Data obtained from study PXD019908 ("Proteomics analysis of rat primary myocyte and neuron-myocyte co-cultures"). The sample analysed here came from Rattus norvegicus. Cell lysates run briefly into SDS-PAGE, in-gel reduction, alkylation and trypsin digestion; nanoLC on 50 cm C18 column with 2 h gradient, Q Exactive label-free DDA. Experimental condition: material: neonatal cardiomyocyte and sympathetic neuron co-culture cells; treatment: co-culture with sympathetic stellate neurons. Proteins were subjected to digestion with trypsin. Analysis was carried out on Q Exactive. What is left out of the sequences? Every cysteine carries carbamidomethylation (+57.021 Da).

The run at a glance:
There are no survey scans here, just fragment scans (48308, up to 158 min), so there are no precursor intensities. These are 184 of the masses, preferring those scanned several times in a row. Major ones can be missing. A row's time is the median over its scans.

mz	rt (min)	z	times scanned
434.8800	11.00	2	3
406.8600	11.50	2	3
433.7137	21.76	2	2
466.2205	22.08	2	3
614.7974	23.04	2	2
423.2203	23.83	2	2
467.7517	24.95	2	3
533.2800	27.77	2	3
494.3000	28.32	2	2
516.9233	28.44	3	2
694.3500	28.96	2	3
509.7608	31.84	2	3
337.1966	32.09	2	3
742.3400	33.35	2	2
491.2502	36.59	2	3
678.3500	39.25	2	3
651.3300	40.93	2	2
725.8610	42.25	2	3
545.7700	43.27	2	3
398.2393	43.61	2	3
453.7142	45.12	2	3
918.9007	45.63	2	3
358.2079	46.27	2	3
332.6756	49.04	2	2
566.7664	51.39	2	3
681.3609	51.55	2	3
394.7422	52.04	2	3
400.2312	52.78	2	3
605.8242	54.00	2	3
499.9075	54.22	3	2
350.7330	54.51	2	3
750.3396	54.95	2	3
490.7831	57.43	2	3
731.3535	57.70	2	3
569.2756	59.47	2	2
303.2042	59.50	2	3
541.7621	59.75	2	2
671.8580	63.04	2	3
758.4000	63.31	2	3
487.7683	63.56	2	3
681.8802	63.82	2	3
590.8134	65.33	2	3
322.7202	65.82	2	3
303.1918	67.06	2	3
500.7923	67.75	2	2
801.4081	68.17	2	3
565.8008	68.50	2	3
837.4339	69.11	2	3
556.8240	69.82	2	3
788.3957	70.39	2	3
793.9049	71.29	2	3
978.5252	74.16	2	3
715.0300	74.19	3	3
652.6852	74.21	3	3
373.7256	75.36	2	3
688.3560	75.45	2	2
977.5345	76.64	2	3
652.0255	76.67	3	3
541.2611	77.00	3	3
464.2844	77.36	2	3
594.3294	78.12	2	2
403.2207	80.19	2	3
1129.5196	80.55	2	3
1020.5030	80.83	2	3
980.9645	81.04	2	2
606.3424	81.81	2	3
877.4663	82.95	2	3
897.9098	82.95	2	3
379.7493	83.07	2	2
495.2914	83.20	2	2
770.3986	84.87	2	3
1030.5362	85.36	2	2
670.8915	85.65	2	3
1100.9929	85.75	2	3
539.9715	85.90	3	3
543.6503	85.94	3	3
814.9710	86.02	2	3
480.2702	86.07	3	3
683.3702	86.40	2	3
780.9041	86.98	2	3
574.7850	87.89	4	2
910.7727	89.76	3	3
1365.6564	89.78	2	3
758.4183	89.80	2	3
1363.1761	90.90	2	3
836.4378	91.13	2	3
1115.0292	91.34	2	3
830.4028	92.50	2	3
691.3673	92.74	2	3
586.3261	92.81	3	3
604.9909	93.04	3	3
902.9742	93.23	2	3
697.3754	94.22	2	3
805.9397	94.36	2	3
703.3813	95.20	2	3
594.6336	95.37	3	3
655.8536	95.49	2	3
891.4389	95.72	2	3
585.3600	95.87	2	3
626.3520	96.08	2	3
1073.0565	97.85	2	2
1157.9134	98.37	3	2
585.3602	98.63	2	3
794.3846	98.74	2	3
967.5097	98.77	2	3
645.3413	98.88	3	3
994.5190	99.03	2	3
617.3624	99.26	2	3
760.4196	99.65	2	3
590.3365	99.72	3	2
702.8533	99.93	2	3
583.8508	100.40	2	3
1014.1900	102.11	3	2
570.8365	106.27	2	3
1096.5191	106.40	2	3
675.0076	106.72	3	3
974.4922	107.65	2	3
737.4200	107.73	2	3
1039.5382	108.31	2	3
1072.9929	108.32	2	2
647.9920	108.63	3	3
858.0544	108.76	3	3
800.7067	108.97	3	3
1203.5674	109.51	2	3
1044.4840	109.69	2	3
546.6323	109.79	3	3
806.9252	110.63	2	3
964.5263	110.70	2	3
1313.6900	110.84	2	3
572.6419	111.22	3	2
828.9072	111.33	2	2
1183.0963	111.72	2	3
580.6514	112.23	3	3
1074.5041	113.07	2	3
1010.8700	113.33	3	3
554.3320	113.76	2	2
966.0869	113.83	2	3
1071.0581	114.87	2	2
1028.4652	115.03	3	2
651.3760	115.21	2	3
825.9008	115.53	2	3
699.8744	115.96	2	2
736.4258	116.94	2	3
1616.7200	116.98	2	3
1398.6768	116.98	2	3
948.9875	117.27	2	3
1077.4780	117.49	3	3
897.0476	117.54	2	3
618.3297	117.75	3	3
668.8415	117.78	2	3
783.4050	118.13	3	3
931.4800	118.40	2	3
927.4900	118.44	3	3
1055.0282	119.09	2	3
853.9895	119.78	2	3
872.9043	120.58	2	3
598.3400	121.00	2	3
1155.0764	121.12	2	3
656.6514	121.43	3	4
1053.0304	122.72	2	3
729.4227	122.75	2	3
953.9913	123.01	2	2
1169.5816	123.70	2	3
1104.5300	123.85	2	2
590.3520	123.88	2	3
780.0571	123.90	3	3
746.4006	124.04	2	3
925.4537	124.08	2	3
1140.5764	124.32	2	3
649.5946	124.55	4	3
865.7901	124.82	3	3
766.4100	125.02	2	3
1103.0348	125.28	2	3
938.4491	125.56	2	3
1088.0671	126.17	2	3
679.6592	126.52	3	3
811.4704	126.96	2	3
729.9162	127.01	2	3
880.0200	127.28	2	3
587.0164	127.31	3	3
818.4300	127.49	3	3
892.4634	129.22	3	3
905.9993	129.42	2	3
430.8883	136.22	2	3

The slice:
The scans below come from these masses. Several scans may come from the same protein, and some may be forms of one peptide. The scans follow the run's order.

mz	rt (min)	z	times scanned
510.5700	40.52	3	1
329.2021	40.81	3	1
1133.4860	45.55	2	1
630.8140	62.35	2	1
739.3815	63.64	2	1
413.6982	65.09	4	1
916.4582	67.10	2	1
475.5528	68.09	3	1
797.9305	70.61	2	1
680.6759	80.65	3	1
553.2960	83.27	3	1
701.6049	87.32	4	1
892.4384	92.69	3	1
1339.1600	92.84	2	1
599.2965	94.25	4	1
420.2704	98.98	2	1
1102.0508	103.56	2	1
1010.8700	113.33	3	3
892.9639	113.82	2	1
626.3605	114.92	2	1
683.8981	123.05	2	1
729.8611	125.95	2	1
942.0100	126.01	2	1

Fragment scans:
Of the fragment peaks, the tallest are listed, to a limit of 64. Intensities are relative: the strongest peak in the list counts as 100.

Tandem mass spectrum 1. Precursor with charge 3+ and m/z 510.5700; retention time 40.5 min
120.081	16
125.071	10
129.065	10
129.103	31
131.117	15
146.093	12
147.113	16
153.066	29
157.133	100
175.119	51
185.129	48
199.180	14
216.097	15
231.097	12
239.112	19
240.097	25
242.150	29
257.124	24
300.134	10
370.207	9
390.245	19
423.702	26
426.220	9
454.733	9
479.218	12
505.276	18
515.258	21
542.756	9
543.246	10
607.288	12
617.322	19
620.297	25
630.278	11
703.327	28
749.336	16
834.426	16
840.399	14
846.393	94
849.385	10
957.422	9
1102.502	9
Best candidate: SQTEMLHSTPAGDR - 0.99
Matched peaks:
120.081	16	unknown
125.071	10	unknown
129.065	10	unknown
129.103	31	unknown
131.117	15	unknown
146.093	12	unknown
147.113	16	unknown
153.066	29	unknown
157.133	100	unknown
175.119	51	y1
185.129	48	unknown
199.180	14	unknown
216.097	15	b2
231.097	12	unknown
239.112	19	unknown
240.097	25	unknown
242.150	29	unknown
257.124	24	unknown
300.134	10	unknown
370.207	9	unknown
390.245	19	unknown
423.702	26	unknown
426.220	9	unknown
454.733	9	unknown
479.218	12	unknown
505.276	18	unknown
515.258	21	y5
542.756	9	y10++
543.246	10	unknown
607.288	12	y11++
617.322	19	unknown
620.297	25	unknown
630.278	11	unknown
703.327	28	y7
749.336	16	unknown
834.426	16	unknown
840.399	14	y8
846.393	94	unknown
849.385	10	unknown
957.422	9	unknown
1102.502	9	unknown
Likely interfering peptide: ALLQQQPEDDSKR (3+, m/z 509.93): 185.129 (b2); 390.245 (y3); 620.297 (y5); 749.336 (y6); 846.393 (y7)

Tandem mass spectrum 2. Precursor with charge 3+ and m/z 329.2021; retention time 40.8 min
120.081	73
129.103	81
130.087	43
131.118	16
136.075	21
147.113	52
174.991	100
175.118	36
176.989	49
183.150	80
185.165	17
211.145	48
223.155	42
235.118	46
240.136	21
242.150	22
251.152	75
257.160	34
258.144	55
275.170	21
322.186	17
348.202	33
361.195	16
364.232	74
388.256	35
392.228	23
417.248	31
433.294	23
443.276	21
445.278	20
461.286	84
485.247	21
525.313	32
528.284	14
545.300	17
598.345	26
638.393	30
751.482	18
Best candidate: HPLLHIQK - 0.99
Matched peaks:
120.081	73	unknown
129.103	81	y1-H2O
130.087	43	y1-NH3
131.118	16	unknown
136.075	21	unknown
147.113	52	y1
174.991	100	unknown
175.118	36	unknown
176.989	49	unknown
183.150	80	unknown
185.165	17	unknown
211.145	48	unknown
223.155	42	unknown
235.118	46	b2
240.136	21	unknown
242.150	22	unknown
251.152	75	unknown
257.160	34	y2-H2O
258.144	55	y2-NH3
275.170	21	y2
322.186	17	unknown
348.202	33	b3
361.195	16	unknown
364.232	74	int LLH
388.256	35	y3
392.228	23	unknown
417.248	31	unknown
433.294	23	a4
443.276	21	b4-H2O
445.278	20	unknown
461.286	84	b4
485.247	21	unknown
525.313	32	y4
528.284	14	unknown
545.300	17	unknown
598.345	26	b5
638.393	30	y5
751.482	18	y6

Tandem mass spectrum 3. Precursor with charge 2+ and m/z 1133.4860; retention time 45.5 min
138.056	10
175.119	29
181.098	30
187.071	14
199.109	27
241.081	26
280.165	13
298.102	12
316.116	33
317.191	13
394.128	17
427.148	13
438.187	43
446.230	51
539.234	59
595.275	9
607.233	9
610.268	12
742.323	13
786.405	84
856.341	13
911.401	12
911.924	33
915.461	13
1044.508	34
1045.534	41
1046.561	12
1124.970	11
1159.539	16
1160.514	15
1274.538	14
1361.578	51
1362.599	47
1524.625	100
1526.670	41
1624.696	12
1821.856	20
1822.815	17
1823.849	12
Best candidate: EGEEPTVYSDDEEPKDEAAR - 0.99
Matched peaks:
138.056	10	unknown
175.119	29	y1
181.098	30	int PT-H2O
187.071	14	b2
199.109	27	int PT
241.081	26	unknown
280.165	13	unknown
298.102	12	b3-H2O
316.116	33	b3
317.191	13	y3
394.128	17	unknown
427.148	13	b4-H2O
438.187	43	unknown
446.230	51	y4
539.234	59	unknown
595.275	9	unknown
607.233	9	unknown
610.268	12	unknown
742.323	13	b7
786.405	84	y7
856.341	13	unknown
911.401	12	y16++
911.924	33	unknown
915.461	13	y8
1044.508	34	y9
1045.534	41	unknown
1046.561	12	unknown
1124.970	11	prec-NH3++
1159.539	16	y10
1160.514	15	unknown
1274.538	14	y11
1361.578	51	y12
1362.599	47	unknown
1524.625	100	y13
1526.670	41	unknown
1624.696	12	unknown
1821.856	20	unknown
1822.815	17	unknown
1823.849	12	unknown

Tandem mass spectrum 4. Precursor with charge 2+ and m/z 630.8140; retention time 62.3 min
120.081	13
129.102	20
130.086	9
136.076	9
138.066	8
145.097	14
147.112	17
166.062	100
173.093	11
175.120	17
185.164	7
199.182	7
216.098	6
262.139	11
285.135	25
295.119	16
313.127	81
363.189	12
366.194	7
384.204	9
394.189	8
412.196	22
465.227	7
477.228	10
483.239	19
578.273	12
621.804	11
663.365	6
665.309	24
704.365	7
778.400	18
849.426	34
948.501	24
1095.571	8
Best candidate: [+27.9949]-HFVALSTNTDK - 0.90
Matched peaks:
120.081	13	imm F
129.102	20	y1-H2O
130.086	9	y1-NH3
136.076	9	unknown
138.066	8	a1
145.097	14	unknown
147.112	17	y1
166.062	100	b1
173.093	11	unknown
175.120	17	unknown
185.164	7	unknown
199.182	7	unknown
216.098	6	int TN
262.139	11	y2
285.135	25	a2
295.119	16	b2-H2O
313.127	81	b2
363.189	12	y3
366.194	7	unknown
384.204	9	a3
394.189	8	b3-H2O
412.196	22	b3
465.227	7	b4-H2O
477.228	10	y4
483.239	19	b4
578.273	12	y5
621.804	11	prec-H2O++
663.365	6	unknown
665.309	24	y6
704.365	7	unknown
778.400	18	y7
849.426	34	y8
948.501	24	y9
1095.571	8	y10

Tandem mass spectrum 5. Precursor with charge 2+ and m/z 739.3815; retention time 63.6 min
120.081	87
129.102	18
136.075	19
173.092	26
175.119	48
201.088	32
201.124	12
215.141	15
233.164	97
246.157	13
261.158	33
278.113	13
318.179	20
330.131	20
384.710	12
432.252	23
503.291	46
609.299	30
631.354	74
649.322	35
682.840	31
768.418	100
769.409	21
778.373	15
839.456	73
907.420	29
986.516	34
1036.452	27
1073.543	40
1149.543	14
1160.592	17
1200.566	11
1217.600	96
Best candidate: LFGSSFAHQASVAR - 0.99
Matched peaks:
120.081	87	imm F
129.102	18	unknown
136.075	19	unknown
173.092	26	unknown
175.119	48	y1
201.088	32	unknown
201.124	12	unknown
215.141	15	unknown
233.164	97	a2
246.157	13	y2
261.158	33	b2
278.113	13	unknown
318.179	20	b3
330.131	20	unknown
384.710	12	y7++
432.252	23	y4
503.291	46	y5
609.299	30	y12++
631.354	74	y6
649.322	35	unknown
682.840	31	y13++
768.418	100	y7
769.409	21	unknown
778.373	15	unknown
839.456	73	y8
907.420	29	unknown
986.516	34	y9
1036.452	27	unknown
1073.543	40	y10
1149.543	14	unknown
1160.592	17	y11
1200.566	11	y12-NH3
1217.600	96	y12

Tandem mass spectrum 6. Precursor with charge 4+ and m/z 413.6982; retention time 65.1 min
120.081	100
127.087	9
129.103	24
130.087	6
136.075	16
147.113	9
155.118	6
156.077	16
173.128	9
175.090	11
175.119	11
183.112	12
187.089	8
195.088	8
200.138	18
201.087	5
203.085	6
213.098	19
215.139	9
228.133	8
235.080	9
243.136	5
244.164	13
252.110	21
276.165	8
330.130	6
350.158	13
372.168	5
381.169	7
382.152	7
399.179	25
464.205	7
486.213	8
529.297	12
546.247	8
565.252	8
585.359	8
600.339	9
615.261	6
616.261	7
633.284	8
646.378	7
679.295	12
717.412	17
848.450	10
Best candidate: FNHFSLNLNTNHGH - 0.99
Matched peaks:
120.081	100	imm F
127.087	9	unknown
129.103	24	unknown
130.087	6	unknown
136.075	16	unknown
147.113	9	unknown
155.118	6	unknown
156.077	16	y1
173.128	9	unknown
175.090	11	unknown
175.119	11	unknown
183.112	12	unknown
187.089	8	unknown
195.088	8	y2-H2O
200.138	18	int LN-CO
201.087	5	unknown
203.085	6	unknown
213.098	19	y2
215.139	9	unknown
228.133	8	int LN
235.080	9	unknown
243.136	5	unknown
244.164	13	unknown
252.110	21	int NH
276.165	8	unknown
330.130	6	unknown
350.158	13	y3
372.168	5	int HFS
381.169	7	b3-H2O
382.152	7	b3-NH3
399.179	25	b3
464.205	7	y4
486.213	8	int NHFS
529.297	12	unknown
546.247	8	b4
565.252	8	y5
585.359	8	unknown
600.339	9	unknown
615.261	6	b5-H2O
616.261	7	b5-NH3
633.284	8	b5
646.378	7	unknown
679.295	12	y6
717.412	17	unknown
848.450	10	unknown

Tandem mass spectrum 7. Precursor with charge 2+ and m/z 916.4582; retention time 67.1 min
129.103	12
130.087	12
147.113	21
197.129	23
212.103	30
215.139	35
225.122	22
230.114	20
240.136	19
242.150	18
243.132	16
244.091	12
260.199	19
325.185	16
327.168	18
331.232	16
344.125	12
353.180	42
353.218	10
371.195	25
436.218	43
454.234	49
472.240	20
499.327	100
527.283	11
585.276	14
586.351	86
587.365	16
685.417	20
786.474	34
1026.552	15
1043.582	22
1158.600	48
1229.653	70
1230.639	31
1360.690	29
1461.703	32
Best candidate: ELQTMADQETVSPAAIK - 0.99
Matched peaks:
129.103	12	y1-H2O
130.087	12	y1-NH3
147.113	21	y1
197.129	23	unknown
212.103	30	int QT-H2O
215.139	35	a2
225.122	22	b2-H2O
230.114	20	int QT
240.136	19	int PAA
242.150	18	int LQ
243.132	16	b2
244.091	12	int DQ
260.199	19	y2
325.185	16	unknown
327.168	18	int SPAA
331.232	16	y3
344.125	12	unknown
353.180	42	b3-H2O
353.218	10	int PAAI
371.195	25	b3
436.218	43	unknown
454.234	49	b4-H2O
472.240	20	b4
499.327	100	y5
527.283	11	unknown
585.276	14	b5-H2O
586.351	86	y6
587.365	16	unknown
685.417	20	y7
786.474	34	y8
1026.552	15	y10-NH3
1043.582	22	y10
1158.600	48	y11
1229.653	70	y12
1230.639	31	unknown
1360.690	29	y13
1461.703	32	y14

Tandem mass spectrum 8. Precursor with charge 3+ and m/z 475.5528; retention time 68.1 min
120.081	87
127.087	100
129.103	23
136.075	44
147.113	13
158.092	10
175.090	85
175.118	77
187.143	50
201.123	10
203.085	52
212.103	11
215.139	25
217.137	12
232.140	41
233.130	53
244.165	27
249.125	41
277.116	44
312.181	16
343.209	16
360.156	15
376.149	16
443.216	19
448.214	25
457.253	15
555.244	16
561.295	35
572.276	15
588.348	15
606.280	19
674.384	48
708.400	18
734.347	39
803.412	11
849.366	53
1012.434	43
Best candidate: AMLPYDQYMHR - 0.99
Matched peaks:
120.081	87	unknown
127.087	100	unknown
129.103	23	unknown
136.075	44	imm Y
147.113	13	unknown
158.092	10	y1-NH3
175.090	85	a2
175.118	77	y1
187.143	50	unknown
201.123	10	unknown
203.085	52	b2
212.103	11	unknown
215.139	25	unknown
217.137	12	unknown
232.140	41	unknown
233.130	53	unknown
244.165	27	unknown
249.125	41	unknown
277.116	44	unknown
312.181	16	y2
343.209	16	unknown
360.156	15	unknown
376.149	16	int PYD
443.216	19	y3
448.214	25	unknown
457.253	15	unknown
555.244	16	y8++
561.295	35	unknown
572.276	15	unknown
588.348	15	unknown
606.280	19	y4
674.384	48	unknown
708.400	18	unknown
734.347	39	y5
803.412	11	unknown
849.366	53	y6
1012.434	43	y7

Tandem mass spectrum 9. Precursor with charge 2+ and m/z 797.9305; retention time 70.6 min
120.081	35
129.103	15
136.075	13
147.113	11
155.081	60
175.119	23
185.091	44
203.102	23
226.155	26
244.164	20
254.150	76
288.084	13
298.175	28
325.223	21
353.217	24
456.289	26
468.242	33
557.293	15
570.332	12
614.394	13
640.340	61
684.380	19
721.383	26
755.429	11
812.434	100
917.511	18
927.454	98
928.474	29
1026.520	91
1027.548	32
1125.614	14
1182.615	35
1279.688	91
Best candidate: TTLPGVVDGANNPAIR - 0.99
Matched peaks:
120.081	35	unknown
129.103	15	unknown
136.075	13	unknown
147.113	11	unknown
155.081	60	int PG
175.119	23	y1
185.091	44	b2-H2O
203.102	23	b2
226.155	26	unknown
244.164	20	unknown
254.150	76	int PGV
288.084	13	unknown
298.175	28	b3-H2O
325.223	21	unknown
353.217	24	int PGVV
456.289	26	y4
468.242	33	int PGVVD
557.293	15	unknown
570.332	12	y5
614.394	13	unknown
640.340	61	y13++
684.380	19	y6
721.383	26	unknown
755.429	11	y7
812.434	100	y8
917.511	18	unknown
927.454	98	y9
928.474	29	unknown
1026.520	91	y10
1027.548	32	unknown
1125.614	14	y11
1182.615	35	y12
1279.688	91	y13

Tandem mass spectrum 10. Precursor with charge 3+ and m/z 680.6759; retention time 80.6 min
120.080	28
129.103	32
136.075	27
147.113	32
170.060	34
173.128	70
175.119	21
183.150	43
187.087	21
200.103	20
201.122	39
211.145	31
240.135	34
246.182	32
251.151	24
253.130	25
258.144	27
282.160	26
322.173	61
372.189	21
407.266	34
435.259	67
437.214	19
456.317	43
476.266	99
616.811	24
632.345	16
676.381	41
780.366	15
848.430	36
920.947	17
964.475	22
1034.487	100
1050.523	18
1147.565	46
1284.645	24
Best candidate: LSGAQADLHIGEGDSIPFGR - 0.90
Matched peaks:
120.080	28	imm F
129.103	32	unknown
136.075	27	unknown
147.113	32	unknown
170.060	34	unknown
173.128	70	a2
175.119	21	y1
183.150	43	int IP-CO
187.087	21	unknown
200.103	20	int AQ
201.122	39	b2
211.145	31	int IP
240.135	34	b3-H2O
246.182	32	unknown
251.151	24	int LH
253.130	25	unknown
258.144	27	b3
282.160	26	unknown
322.173	61	unknown
372.189	21	unknown
407.266	34	unknown
435.259	67	unknown
437.214	19	int ADLH
456.317	43	unknown
476.266	99	y4
616.811	24	unknown
632.345	16	unknown
676.381	41	y6
780.366	15	unknown
848.430	36	y8
920.947	17	unknown
964.475	22	unknown
1034.487	100	y10
1050.523	18	unknown
1147.565	46	y11
1284.645	24	y12

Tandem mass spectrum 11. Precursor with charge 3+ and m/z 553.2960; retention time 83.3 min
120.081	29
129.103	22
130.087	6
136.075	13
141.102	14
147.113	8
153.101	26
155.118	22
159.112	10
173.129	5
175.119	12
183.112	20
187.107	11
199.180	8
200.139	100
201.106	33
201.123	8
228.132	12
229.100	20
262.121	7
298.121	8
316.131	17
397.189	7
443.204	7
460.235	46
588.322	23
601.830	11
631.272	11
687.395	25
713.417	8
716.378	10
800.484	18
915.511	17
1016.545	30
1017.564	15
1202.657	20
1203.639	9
Best candidate: NIPMSVTDIVKPGMR - 0.99
Matched peaks:
120.081	29	unknown
129.103	22	unknown
130.087	6	unknown
136.075	13	unknown
141.102	14	unknown
147.113	8	unknown
153.101	26	unknown
155.118	22	unknown
159.112	10	int SV-CO
173.129	5	int VT-CO
175.119	12	y1
183.112	20	int VT-H2O
187.107	11	int SV
199.180	8	unknown
200.139	100	a2
201.106	33	int PM-CO
201.123	8	int VT
228.132	12	b2
229.100	20	int PM
262.121	7	unknown
298.121	8	int PMS-H2O
316.131	17	int PMS
397.189	7	unknown
443.204	7	y4-NH3
460.235	46	y4
588.322	23	y5
601.830	11	y11++
631.272	11	int PMSVTD
687.395	25	y6
713.417	8	unknown
716.378	10	unknown
800.484	18	y7
915.511	17	y8
1016.545	30	y9
1017.564	15	unknown
1202.657	20	y11
1203.639	9	unknown

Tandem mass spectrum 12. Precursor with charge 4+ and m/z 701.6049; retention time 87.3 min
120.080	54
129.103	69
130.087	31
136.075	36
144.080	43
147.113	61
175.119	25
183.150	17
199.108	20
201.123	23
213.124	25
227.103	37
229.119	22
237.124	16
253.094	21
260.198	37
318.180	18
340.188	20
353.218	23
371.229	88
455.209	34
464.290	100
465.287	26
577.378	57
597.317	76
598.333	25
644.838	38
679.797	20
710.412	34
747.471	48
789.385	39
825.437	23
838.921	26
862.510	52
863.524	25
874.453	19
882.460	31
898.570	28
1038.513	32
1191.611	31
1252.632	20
Best candidate: KIEPELDGSSAVTSHDSSTN[+0.9840]GLIGFIK - 0.98
Matched peaks:
120.080	54	imm F
129.103	69	y1-H2O
130.087	31	y1-NH3
136.075	36	unknown
144.080	43	unknown
147.113	61	y1
175.119	25	unknown
183.150	17	unknown
199.108	20	int EP-CO
201.123	23	int VT
213.124	25	unknown
227.103	37	int EP
229.119	22	int LD
237.124	16	unknown
253.094	21	int HD
260.198	37	y2
318.180	18	int IGF
340.188	20	int IEP
353.218	23	b3-H2O
371.229	88	b3
455.209	34	unknown
464.290	100	y4
465.287	26	unknown
577.378	57	y5
597.317	76	b5
598.333	25	unknown
644.838	38	unknown
679.797	20	unknown
710.412	34	b6
747.471	48	y7
789.385	39	y15++
825.437	23	b7
838.921	26	y16++
862.510	52	y8
863.524	25	unknown
874.453	19	y17++
882.460	31	b8
898.570	28	unknown
1038.513	32	b10-H2O
1191.611	31	unknown
1252.632	20	y12

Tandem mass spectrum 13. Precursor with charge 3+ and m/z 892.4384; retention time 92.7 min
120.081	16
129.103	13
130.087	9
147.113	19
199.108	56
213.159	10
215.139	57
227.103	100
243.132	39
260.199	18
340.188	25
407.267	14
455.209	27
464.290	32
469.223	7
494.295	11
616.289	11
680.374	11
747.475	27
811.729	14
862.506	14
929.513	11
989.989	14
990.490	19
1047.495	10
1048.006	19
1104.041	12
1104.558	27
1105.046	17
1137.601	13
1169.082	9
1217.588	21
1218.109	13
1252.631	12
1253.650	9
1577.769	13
Compared with scan 12, this peptide measures about 128.10 Da lighter. Recurring here: that scan's y1, y2, y4, y7, y8 and y12. Moved by the same mass: that scan's b3 to 243.132 (b2 here), b5 to 469.223 (b4 here).
Best candidate: IEPELDGSSAVTSHDSSTN[+0.9840]GLIGFIK - 0.98
Matched peaks:
120.081	16	imm F
129.103	13	y1-H2O
130.087	9	y1-NH3
147.113	19	y1
199.108	56	int EP-CO
213.159	10	unknown
215.139	57	a2
227.103	100	int EP
243.132	39	b2
260.199	18	y2
340.188	25	b3
407.267	14	y3
455.209	27	int PELD
464.290	32	y4
469.223	7	b4
494.295	11	unknown
616.289	11	unknown
680.374	11	unknown
747.475	27	y7
811.729	14	y24+++
862.506	14	y8
929.513	11	unknown
989.989	14	y20++
990.490	19	y20++ 13C
1047.495	10	y21++
1048.006	19	y21++ 13C
1104.041	12	y22++
1104.558	27	unknown
1105.046	17	unknown
1137.601	13	y11
1169.082	9	unknown
1217.588	21	unknown
1218.109	13	unknown
1252.631	12	y12
1253.650	9	unknown
1577.769	13	y15

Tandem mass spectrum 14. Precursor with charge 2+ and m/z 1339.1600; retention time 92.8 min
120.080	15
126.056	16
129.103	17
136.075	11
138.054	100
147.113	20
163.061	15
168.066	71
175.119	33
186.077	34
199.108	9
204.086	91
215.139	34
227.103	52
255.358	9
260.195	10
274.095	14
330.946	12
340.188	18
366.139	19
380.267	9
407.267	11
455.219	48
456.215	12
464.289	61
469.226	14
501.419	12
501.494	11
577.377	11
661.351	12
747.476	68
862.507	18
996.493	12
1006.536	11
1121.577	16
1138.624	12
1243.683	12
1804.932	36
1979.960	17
Best candidate: IEPELDGSSAVTSHDSSTN[+0.9840]GLIGFIK as its M+2 isotope - 0.90
Matched peaks:
120.080	15	imm F
126.056	16	unknown
129.103	17	y1-H2O
136.075	11	unknown
138.054	100	unknown
147.113	20	y1
163.061	15	unknown
168.066	71	unknown
175.119	33	unknown
186.077	34	unknown
199.108	9	unknown
204.086	91	unknown
215.139	34	a2
227.103	52	unknown
255.358	9	unknown
260.195	10	y2
274.095	14	unknown
330.946	12	unknown
340.188	18	b3
366.139	19	unknown
380.267	9	unknown
407.267	11	y3
455.219	48	int PELD
456.215	12	unknown
464.289	61	y4
469.226	14	b4
501.419	12	unknown
501.494	11	unknown
577.377	11	y5
661.351	12	unknown
747.476	68	y7
862.507	18	y8
996.493	12	unknown
1006.536	11	unknown
1121.577	16	unknown
1138.624	12	unknown
1243.683	12	unknown
1804.932	36	unknown
1979.960	17	unknown

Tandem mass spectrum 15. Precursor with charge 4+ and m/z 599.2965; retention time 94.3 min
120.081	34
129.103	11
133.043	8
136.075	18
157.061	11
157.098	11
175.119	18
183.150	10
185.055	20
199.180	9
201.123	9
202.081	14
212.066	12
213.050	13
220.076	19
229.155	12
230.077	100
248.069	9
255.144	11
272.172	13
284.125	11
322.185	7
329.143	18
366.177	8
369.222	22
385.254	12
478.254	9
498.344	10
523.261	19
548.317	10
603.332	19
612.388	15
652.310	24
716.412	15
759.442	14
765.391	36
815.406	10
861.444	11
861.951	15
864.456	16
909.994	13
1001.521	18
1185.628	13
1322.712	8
Best candidate: DNVCSPGGATIHALHVLESGGFR - 0.99
Matched peaks:
120.081	34	imm F
129.103	11	unknown
133.043	8	imm C(cam)
136.075	18	unknown
157.061	11	unknown
157.098	11	unknown
175.119	18	y1
183.150	10	unknown
185.055	20	unknown
199.180	9	unknown
201.123	9	unknown
202.081	14	a2
212.066	12	b2-H2O
213.050	13	b2-NH3
220.076	19	int CS-CO
229.155	12	unknown
230.077	100	b2
248.069	9	int CS
255.144	11	unknown
272.172	13	unknown
284.125	11	unknown
322.185	7	y2
329.143	18	b3
366.177	8	unknown
369.222	22	unknown
385.254	12	unknown
478.254	9	unknown
498.344	10	unknown
523.261	19	y5
548.317	10	unknown
603.332	19	unknown
612.388	15	unknown
652.310	24	y6
716.412	15	unknown
759.442	14	unknown
765.391	36	y7
815.406	10	b16++
861.444	11	y17++
861.951	15	y17++ 13C
864.456	16	y8
909.994	13	y18++
1001.521	18	y9
1185.628	13	y11
1322.712	8	y12

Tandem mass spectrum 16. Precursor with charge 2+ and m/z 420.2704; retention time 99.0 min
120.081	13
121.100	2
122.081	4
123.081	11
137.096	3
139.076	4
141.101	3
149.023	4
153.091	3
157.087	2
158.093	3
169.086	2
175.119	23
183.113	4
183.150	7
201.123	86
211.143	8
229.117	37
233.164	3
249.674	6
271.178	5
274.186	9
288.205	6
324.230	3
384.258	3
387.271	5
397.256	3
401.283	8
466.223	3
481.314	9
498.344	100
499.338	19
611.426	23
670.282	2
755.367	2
Best candidate: DLLPLLR - 0.95
Matched peaks:
120.081	13	unknown
121.100	2	unknown
122.081	4	unknown
123.081	11	unknown
137.096	3	unknown
139.076	4	unknown
141.101	3	unknown
149.023	4	unknown
153.091	3	unknown
157.087	2	unknown
158.093	3	y1-NH3
169.086	2	unknown
175.119	23	y1
183.113	4	unknown
183.150	7	int LP-CO
201.123	86	a2
211.143	8	int LP
229.117	37	b2
233.164	3	unknown
249.674	6	y4++
271.178	5	y2-NH3
274.186	9	unknown
288.205	6	y2
324.230	3	int LLP
384.258	3	y3-NH3
387.271	5	unknown
397.256	3	unknown
401.283	8	y3
466.223	3	unknown
481.314	9	y4-NH3
498.344	100	y4
499.338	19	unknown
611.426	23	y5
670.282	2	unknown
755.367	2	unknown

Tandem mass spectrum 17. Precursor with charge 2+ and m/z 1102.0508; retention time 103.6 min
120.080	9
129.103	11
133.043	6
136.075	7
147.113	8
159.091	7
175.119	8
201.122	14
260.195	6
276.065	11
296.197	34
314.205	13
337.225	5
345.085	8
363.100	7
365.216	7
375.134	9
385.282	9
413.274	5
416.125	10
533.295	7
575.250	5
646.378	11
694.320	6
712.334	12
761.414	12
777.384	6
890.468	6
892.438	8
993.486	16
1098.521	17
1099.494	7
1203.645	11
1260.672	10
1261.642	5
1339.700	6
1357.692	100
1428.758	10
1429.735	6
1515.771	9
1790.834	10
Best candidate: LSLVCDSAPGPITMDLTGDLK - 0.99
Matched peaks:
120.080	9	unknown
129.103	11	y1-H2O
133.043	6	imm C(cam)
136.075	7	unknown
147.113	8	y1
159.091	7	unknown
175.119	8	unknown
201.122	14	b2
260.195	6	y2
276.065	11	int CD
296.197	34	b3-H2O
314.205	13	b3
337.225	5	unknown
345.085	8	int CDS-H2O
363.100	7	int CDS
365.216	7	int PGPI
375.134	9	int VCD
385.282	9	a4
413.274	5	b4
416.125	10	unknown
533.295	7	y5
575.250	5	unknown
646.378	11	y6
694.320	6	unknown
712.334	12	unknown
761.414	12	y7
777.384	6	unknown
890.468	6	unknown
892.438	8	y8
993.486	16	y9
1098.521	17	unknown
1099.494	7	unknown
1203.645	11	y11
1260.672	10	y12
1261.642	5	unknown
1339.700	6	y13-H2O
1357.692	100	y13
1428.758	10	y14
1429.735	6	unknown
1515.771	9	y15
1790.834	10	y17

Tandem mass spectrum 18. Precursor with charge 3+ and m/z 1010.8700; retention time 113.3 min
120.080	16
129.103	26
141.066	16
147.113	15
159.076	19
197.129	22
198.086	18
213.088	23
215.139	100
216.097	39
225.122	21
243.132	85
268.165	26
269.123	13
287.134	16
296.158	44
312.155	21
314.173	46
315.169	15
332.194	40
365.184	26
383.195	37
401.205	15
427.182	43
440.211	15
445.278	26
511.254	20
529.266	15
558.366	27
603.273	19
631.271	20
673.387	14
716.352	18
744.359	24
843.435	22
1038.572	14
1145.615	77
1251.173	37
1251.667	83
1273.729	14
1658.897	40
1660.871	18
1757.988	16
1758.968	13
Best candidate: none found

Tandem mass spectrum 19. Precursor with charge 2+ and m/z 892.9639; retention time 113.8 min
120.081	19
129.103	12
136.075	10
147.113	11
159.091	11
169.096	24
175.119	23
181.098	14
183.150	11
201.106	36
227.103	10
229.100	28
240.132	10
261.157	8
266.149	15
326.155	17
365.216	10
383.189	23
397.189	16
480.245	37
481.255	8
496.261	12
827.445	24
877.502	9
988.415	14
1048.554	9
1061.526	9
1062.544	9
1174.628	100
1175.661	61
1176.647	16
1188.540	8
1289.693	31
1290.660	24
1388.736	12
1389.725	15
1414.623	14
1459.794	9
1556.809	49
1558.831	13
Best candidate: MPPAVDPAELFVLTER - 0.99
Matched peaks:
120.081	19	imm F
129.103	12	unknown
136.075	10	unknown
147.113	11	unknown
159.091	11	unknown
169.096	24	int PA
175.119	23	y1
181.098	14	unknown
183.150	11	unknown
201.106	36	a2
227.103	10	unknown
229.100	28	b2
240.132	10	unknown
261.157	8	int LF
266.149	15	int PPA
326.155	17	b3
365.216	10	int PPAV
383.189	23	int PAVD
397.189	16	b4
480.245	37	int PPAVD
481.255	8	unknown
496.261	12	b5
827.445	24	y15++
877.502	9	y7
988.415	14	unknown
1048.554	9	unknown
1061.526	9	unknown
1062.544	9	unknown
1174.628	100	y10
1175.661	61	unknown
1176.647	16	unknown
1188.540	8	unknown
1289.693	31	y11
1290.660	24	unknown
1388.736	12	y12
1389.725	15	unknown
1414.623	14	unknown
1459.794	9	y13
1556.809	49	y14
1558.831	13	unknown

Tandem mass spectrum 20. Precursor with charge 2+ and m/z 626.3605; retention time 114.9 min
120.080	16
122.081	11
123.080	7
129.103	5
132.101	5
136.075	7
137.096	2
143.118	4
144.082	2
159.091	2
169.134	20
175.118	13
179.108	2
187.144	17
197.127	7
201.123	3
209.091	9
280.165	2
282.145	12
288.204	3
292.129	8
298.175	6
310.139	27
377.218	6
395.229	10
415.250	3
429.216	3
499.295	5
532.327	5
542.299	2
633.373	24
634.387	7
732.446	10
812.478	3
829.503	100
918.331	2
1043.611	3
Best candidate: [-17.0265]-QPTLPVTMLIR - 0.99
Matched peaks:
120.080	16	unknown
122.081	11	unknown
123.080	7	unknown
129.103	5	unknown
132.101	5	unknown
136.075	7	unknown
137.096	2	unknown
143.118	4	unknown
144.082	2	unknown
159.091	2	unknown
169.134	20	int PV-CO
175.118	13	y1
179.108	2	unknown
187.144	17	unknown
197.127	7	int PV
201.123	3	int VT
209.091	9	b2
280.165	2	int PVT-H2O
282.145	12	a3
288.204	3	y2
292.129	8	b3-H2O
298.175	6	int PVT
310.139	27	b3
377.218	6	unknown
395.229	10	unknown
415.250	3	y7++
429.216	3	int PVTM
499.295	5	unknown
532.327	5	y4
542.299	2	int PVTML
633.373	24	y5
634.387	7	unknown
732.446	10	y6
812.478	3	y7-NH3
829.503	100	y7
918.331	2	unknown
1043.611	3	y9

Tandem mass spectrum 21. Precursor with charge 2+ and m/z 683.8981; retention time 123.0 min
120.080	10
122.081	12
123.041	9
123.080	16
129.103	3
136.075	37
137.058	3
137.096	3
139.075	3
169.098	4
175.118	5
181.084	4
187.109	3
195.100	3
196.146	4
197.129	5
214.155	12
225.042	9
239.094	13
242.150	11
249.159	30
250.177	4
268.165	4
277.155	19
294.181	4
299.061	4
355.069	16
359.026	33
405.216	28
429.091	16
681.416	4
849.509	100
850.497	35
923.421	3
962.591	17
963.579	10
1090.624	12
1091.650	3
Best candidate: YLQIPAVFFLR - 0.99
Matched peaks:
120.080	10	imm F
122.081	12	unknown
123.041	9	unknown
123.080	16	unknown
129.103	3	unknown
136.075	37	imm Y
137.058	3	unknown
137.096	3	unknown
139.075	3	unknown
169.098	4	int PA
175.118	5	y1
181.084	4	unknown
187.109	3	unknown
195.100	3	unknown
196.146	4	unknown
197.129	5	unknown
214.155	12	int LQ-CO
225.042	9	unknown
239.094	13	unknown
242.150	11	int LQ
249.159	30	a2
250.177	4	unknown
268.165	4	int PAV
277.155	19	b2
294.181	4	unknown
299.061	4	unknown
355.069	16	unknown
359.026	33	unknown
405.216	28	b3
429.091	16	unknown
681.416	4	y5
849.509	100	y7
850.497	35	unknown
923.421	3	unknown
962.591	17	y8
963.579	10	unknown
1090.624	12	y9
1091.650	3	unknown

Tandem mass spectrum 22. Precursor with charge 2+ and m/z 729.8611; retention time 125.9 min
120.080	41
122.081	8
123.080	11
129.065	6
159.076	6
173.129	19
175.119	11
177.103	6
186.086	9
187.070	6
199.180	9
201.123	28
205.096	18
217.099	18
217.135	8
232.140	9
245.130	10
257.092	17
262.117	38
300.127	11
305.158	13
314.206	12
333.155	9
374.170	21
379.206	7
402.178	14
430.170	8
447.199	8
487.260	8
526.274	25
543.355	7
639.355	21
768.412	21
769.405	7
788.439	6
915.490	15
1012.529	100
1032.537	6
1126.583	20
Best candidate: FGGANPFEIFFGR - 0.99
Matched peaks:
120.080	41	imm F
122.081	8	unknown
123.080	11	unknown
129.065	6	int GA
159.076	6	unknown
173.129	19	unknown
175.119	11	y1
177.103	6	a2
186.086	9	int AN
187.070	6	unknown
199.180	9	unknown
201.123	28	unknown
205.096	18	b2
217.099	18	unknown
217.135	8	int PF-CO
232.140	9	y2
245.130	10	int PF
257.092	17	unknown
262.117	38	b3
300.127	11	unknown
305.158	13	unknown
314.206	12	unknown
333.155	9	b4
374.170	21	int PFE
379.206	7	y3
402.178	14	unknown
430.170	8	b5-NH3
447.199	8	b5
487.260	8	unknown
526.274	25	y4
543.355	7	unknown
639.355	21	y5
768.412	21	y6
769.405	7	unknown
788.439	6	unknown
915.490	15	y7
1012.529	100	y8
1032.537	6	unknown
1126.583	20	y9

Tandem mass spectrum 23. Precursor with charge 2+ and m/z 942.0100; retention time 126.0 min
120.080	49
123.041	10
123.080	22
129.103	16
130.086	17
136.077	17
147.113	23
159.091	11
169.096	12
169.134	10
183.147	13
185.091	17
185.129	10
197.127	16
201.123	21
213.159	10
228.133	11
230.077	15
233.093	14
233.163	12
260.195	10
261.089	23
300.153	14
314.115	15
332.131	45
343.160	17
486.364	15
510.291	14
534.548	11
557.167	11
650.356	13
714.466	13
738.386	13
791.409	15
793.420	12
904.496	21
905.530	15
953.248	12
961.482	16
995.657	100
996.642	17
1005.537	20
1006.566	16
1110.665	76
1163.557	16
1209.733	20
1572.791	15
Best candidate: EMALDNVDPAILDLIIK - 0.99
Matched peaks:
120.080	49	unknown
123.041	10	unknown
123.080	22	unknown
129.103	16	y1-H2O
130.086	17	y1-NH3
136.077	17	unknown
147.113	23	y1
159.091	11	unknown
169.096	12	int PA
169.134	10	unknown
183.147	13	unknown
185.091	17	unknown
185.129	10	int AL
197.127	16	unknown
201.123	21	unknown
213.159	10	unknown
228.133	11	unknown
230.077	15	int DN
233.093	14	a2
233.163	12	unknown
260.195	10	y2
261.089	23	b2
300.153	14	int ALD
314.115	15	b3-H2O
332.131	45	b3
343.160	17	int LDN
486.364	15	y4
510.291	14	int PAILD
534.548	11	unknown
557.167	11	unknown
650.356	13	unknown
714.466	13	y6
738.386	13	unknown
791.409	15	unknown
793.420	12	unknown
904.496	21	unknown
905.530	15	unknown
953.248	12	unknown
961.482	16	unknown
995.657	100	y9
996.642	17	unknown
1005.537	20	unknown
1006.566	16	unknown
1110.665	76	y10
1163.557	16	unknown
1209.733	20	y11
1572.791	15	unknown

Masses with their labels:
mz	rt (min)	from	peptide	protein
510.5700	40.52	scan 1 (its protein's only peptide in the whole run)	SQTEMLHSTPAGDR	Tmem41b (rests on one peptide)
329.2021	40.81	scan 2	HPLLHIQK	Erp44
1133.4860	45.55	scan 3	EGEEPTVYSDDEEPKDEAAR	Pgrmc1
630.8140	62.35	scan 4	[+27.9949]-HFVALSTNTDK	Gpi
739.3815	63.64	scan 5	LFGSSFAHQASVAR	Tpp1
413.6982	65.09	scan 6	FNHFSLNLNTNHGH	Gpi
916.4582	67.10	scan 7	ELQTMADQETVSPAAIK	Pycr1
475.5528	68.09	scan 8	AMLPYDQYMHR	Gpi
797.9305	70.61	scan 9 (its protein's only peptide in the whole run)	TTLPGVVDGANNPAIR	Smpdl3b (rests on one peptide)
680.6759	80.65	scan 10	LSGAQADLHIGEGDSIPFGR	Ethe1
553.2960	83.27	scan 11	NIPMSVTDIVKPGMR	Dnajb4
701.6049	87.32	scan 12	KIEPELDGSSAVTSHDSSTN[+0.9840]GLIGFIK	Gpi
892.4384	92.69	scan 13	IEPELDGSSAVTSHDSSTN[+0.9840]GLIGFIK	Gpi
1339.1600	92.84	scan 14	IEPELDGSSAVTSHDSSTN[+0.9840]GLIGFIK as its M+2 isotope	Gpi
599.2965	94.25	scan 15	DNVCSPGGATIHALHVLESGGFR	Pycr1
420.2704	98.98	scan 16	DLLPLLR	Arsl
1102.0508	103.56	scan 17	LSLVCDSAPGPITMDLTGDLK	Arhgdib
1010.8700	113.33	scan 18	unknown	-
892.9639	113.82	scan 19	MPPAVDPAELFVLTER	Mrps26
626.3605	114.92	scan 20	[-17.0265]-QPTLPVTMLIR	Nup50
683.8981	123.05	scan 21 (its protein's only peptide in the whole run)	YLQIPAVFFLR	Ugt1a2 (rests on one peptide)
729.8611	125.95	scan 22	FGGANPFEIFFGR	Dnajb4
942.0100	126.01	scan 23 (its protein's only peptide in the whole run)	EMALDNVDPAILDLIIK	Klhl41 (rests on one peptide)

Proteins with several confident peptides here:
- Scans 4, 6, 8, 12, 13 and 14: 5 peptides of Glucose-6-phosphate isomerase (Gpi, Q6P6V0). These scans cover residues 37-50, 242-252, 337-347 and 524-550 of its 558 residues.
- Scans 7 and 15: 2 peptides of Pyrroline-5-carboxylate reductase (Pycr1, A0ABK0LMJ1). These scans cover residues 303-325 and 341-357 of its 431 residues.
- Scans 11 and 22: 2 peptides of DnaJ (Hsp40) homolog, subfamily B, member 4 (Dnajb4, A0A9K3Y755). These scans cover residues 102-114 and 276-290 of its 337 residues.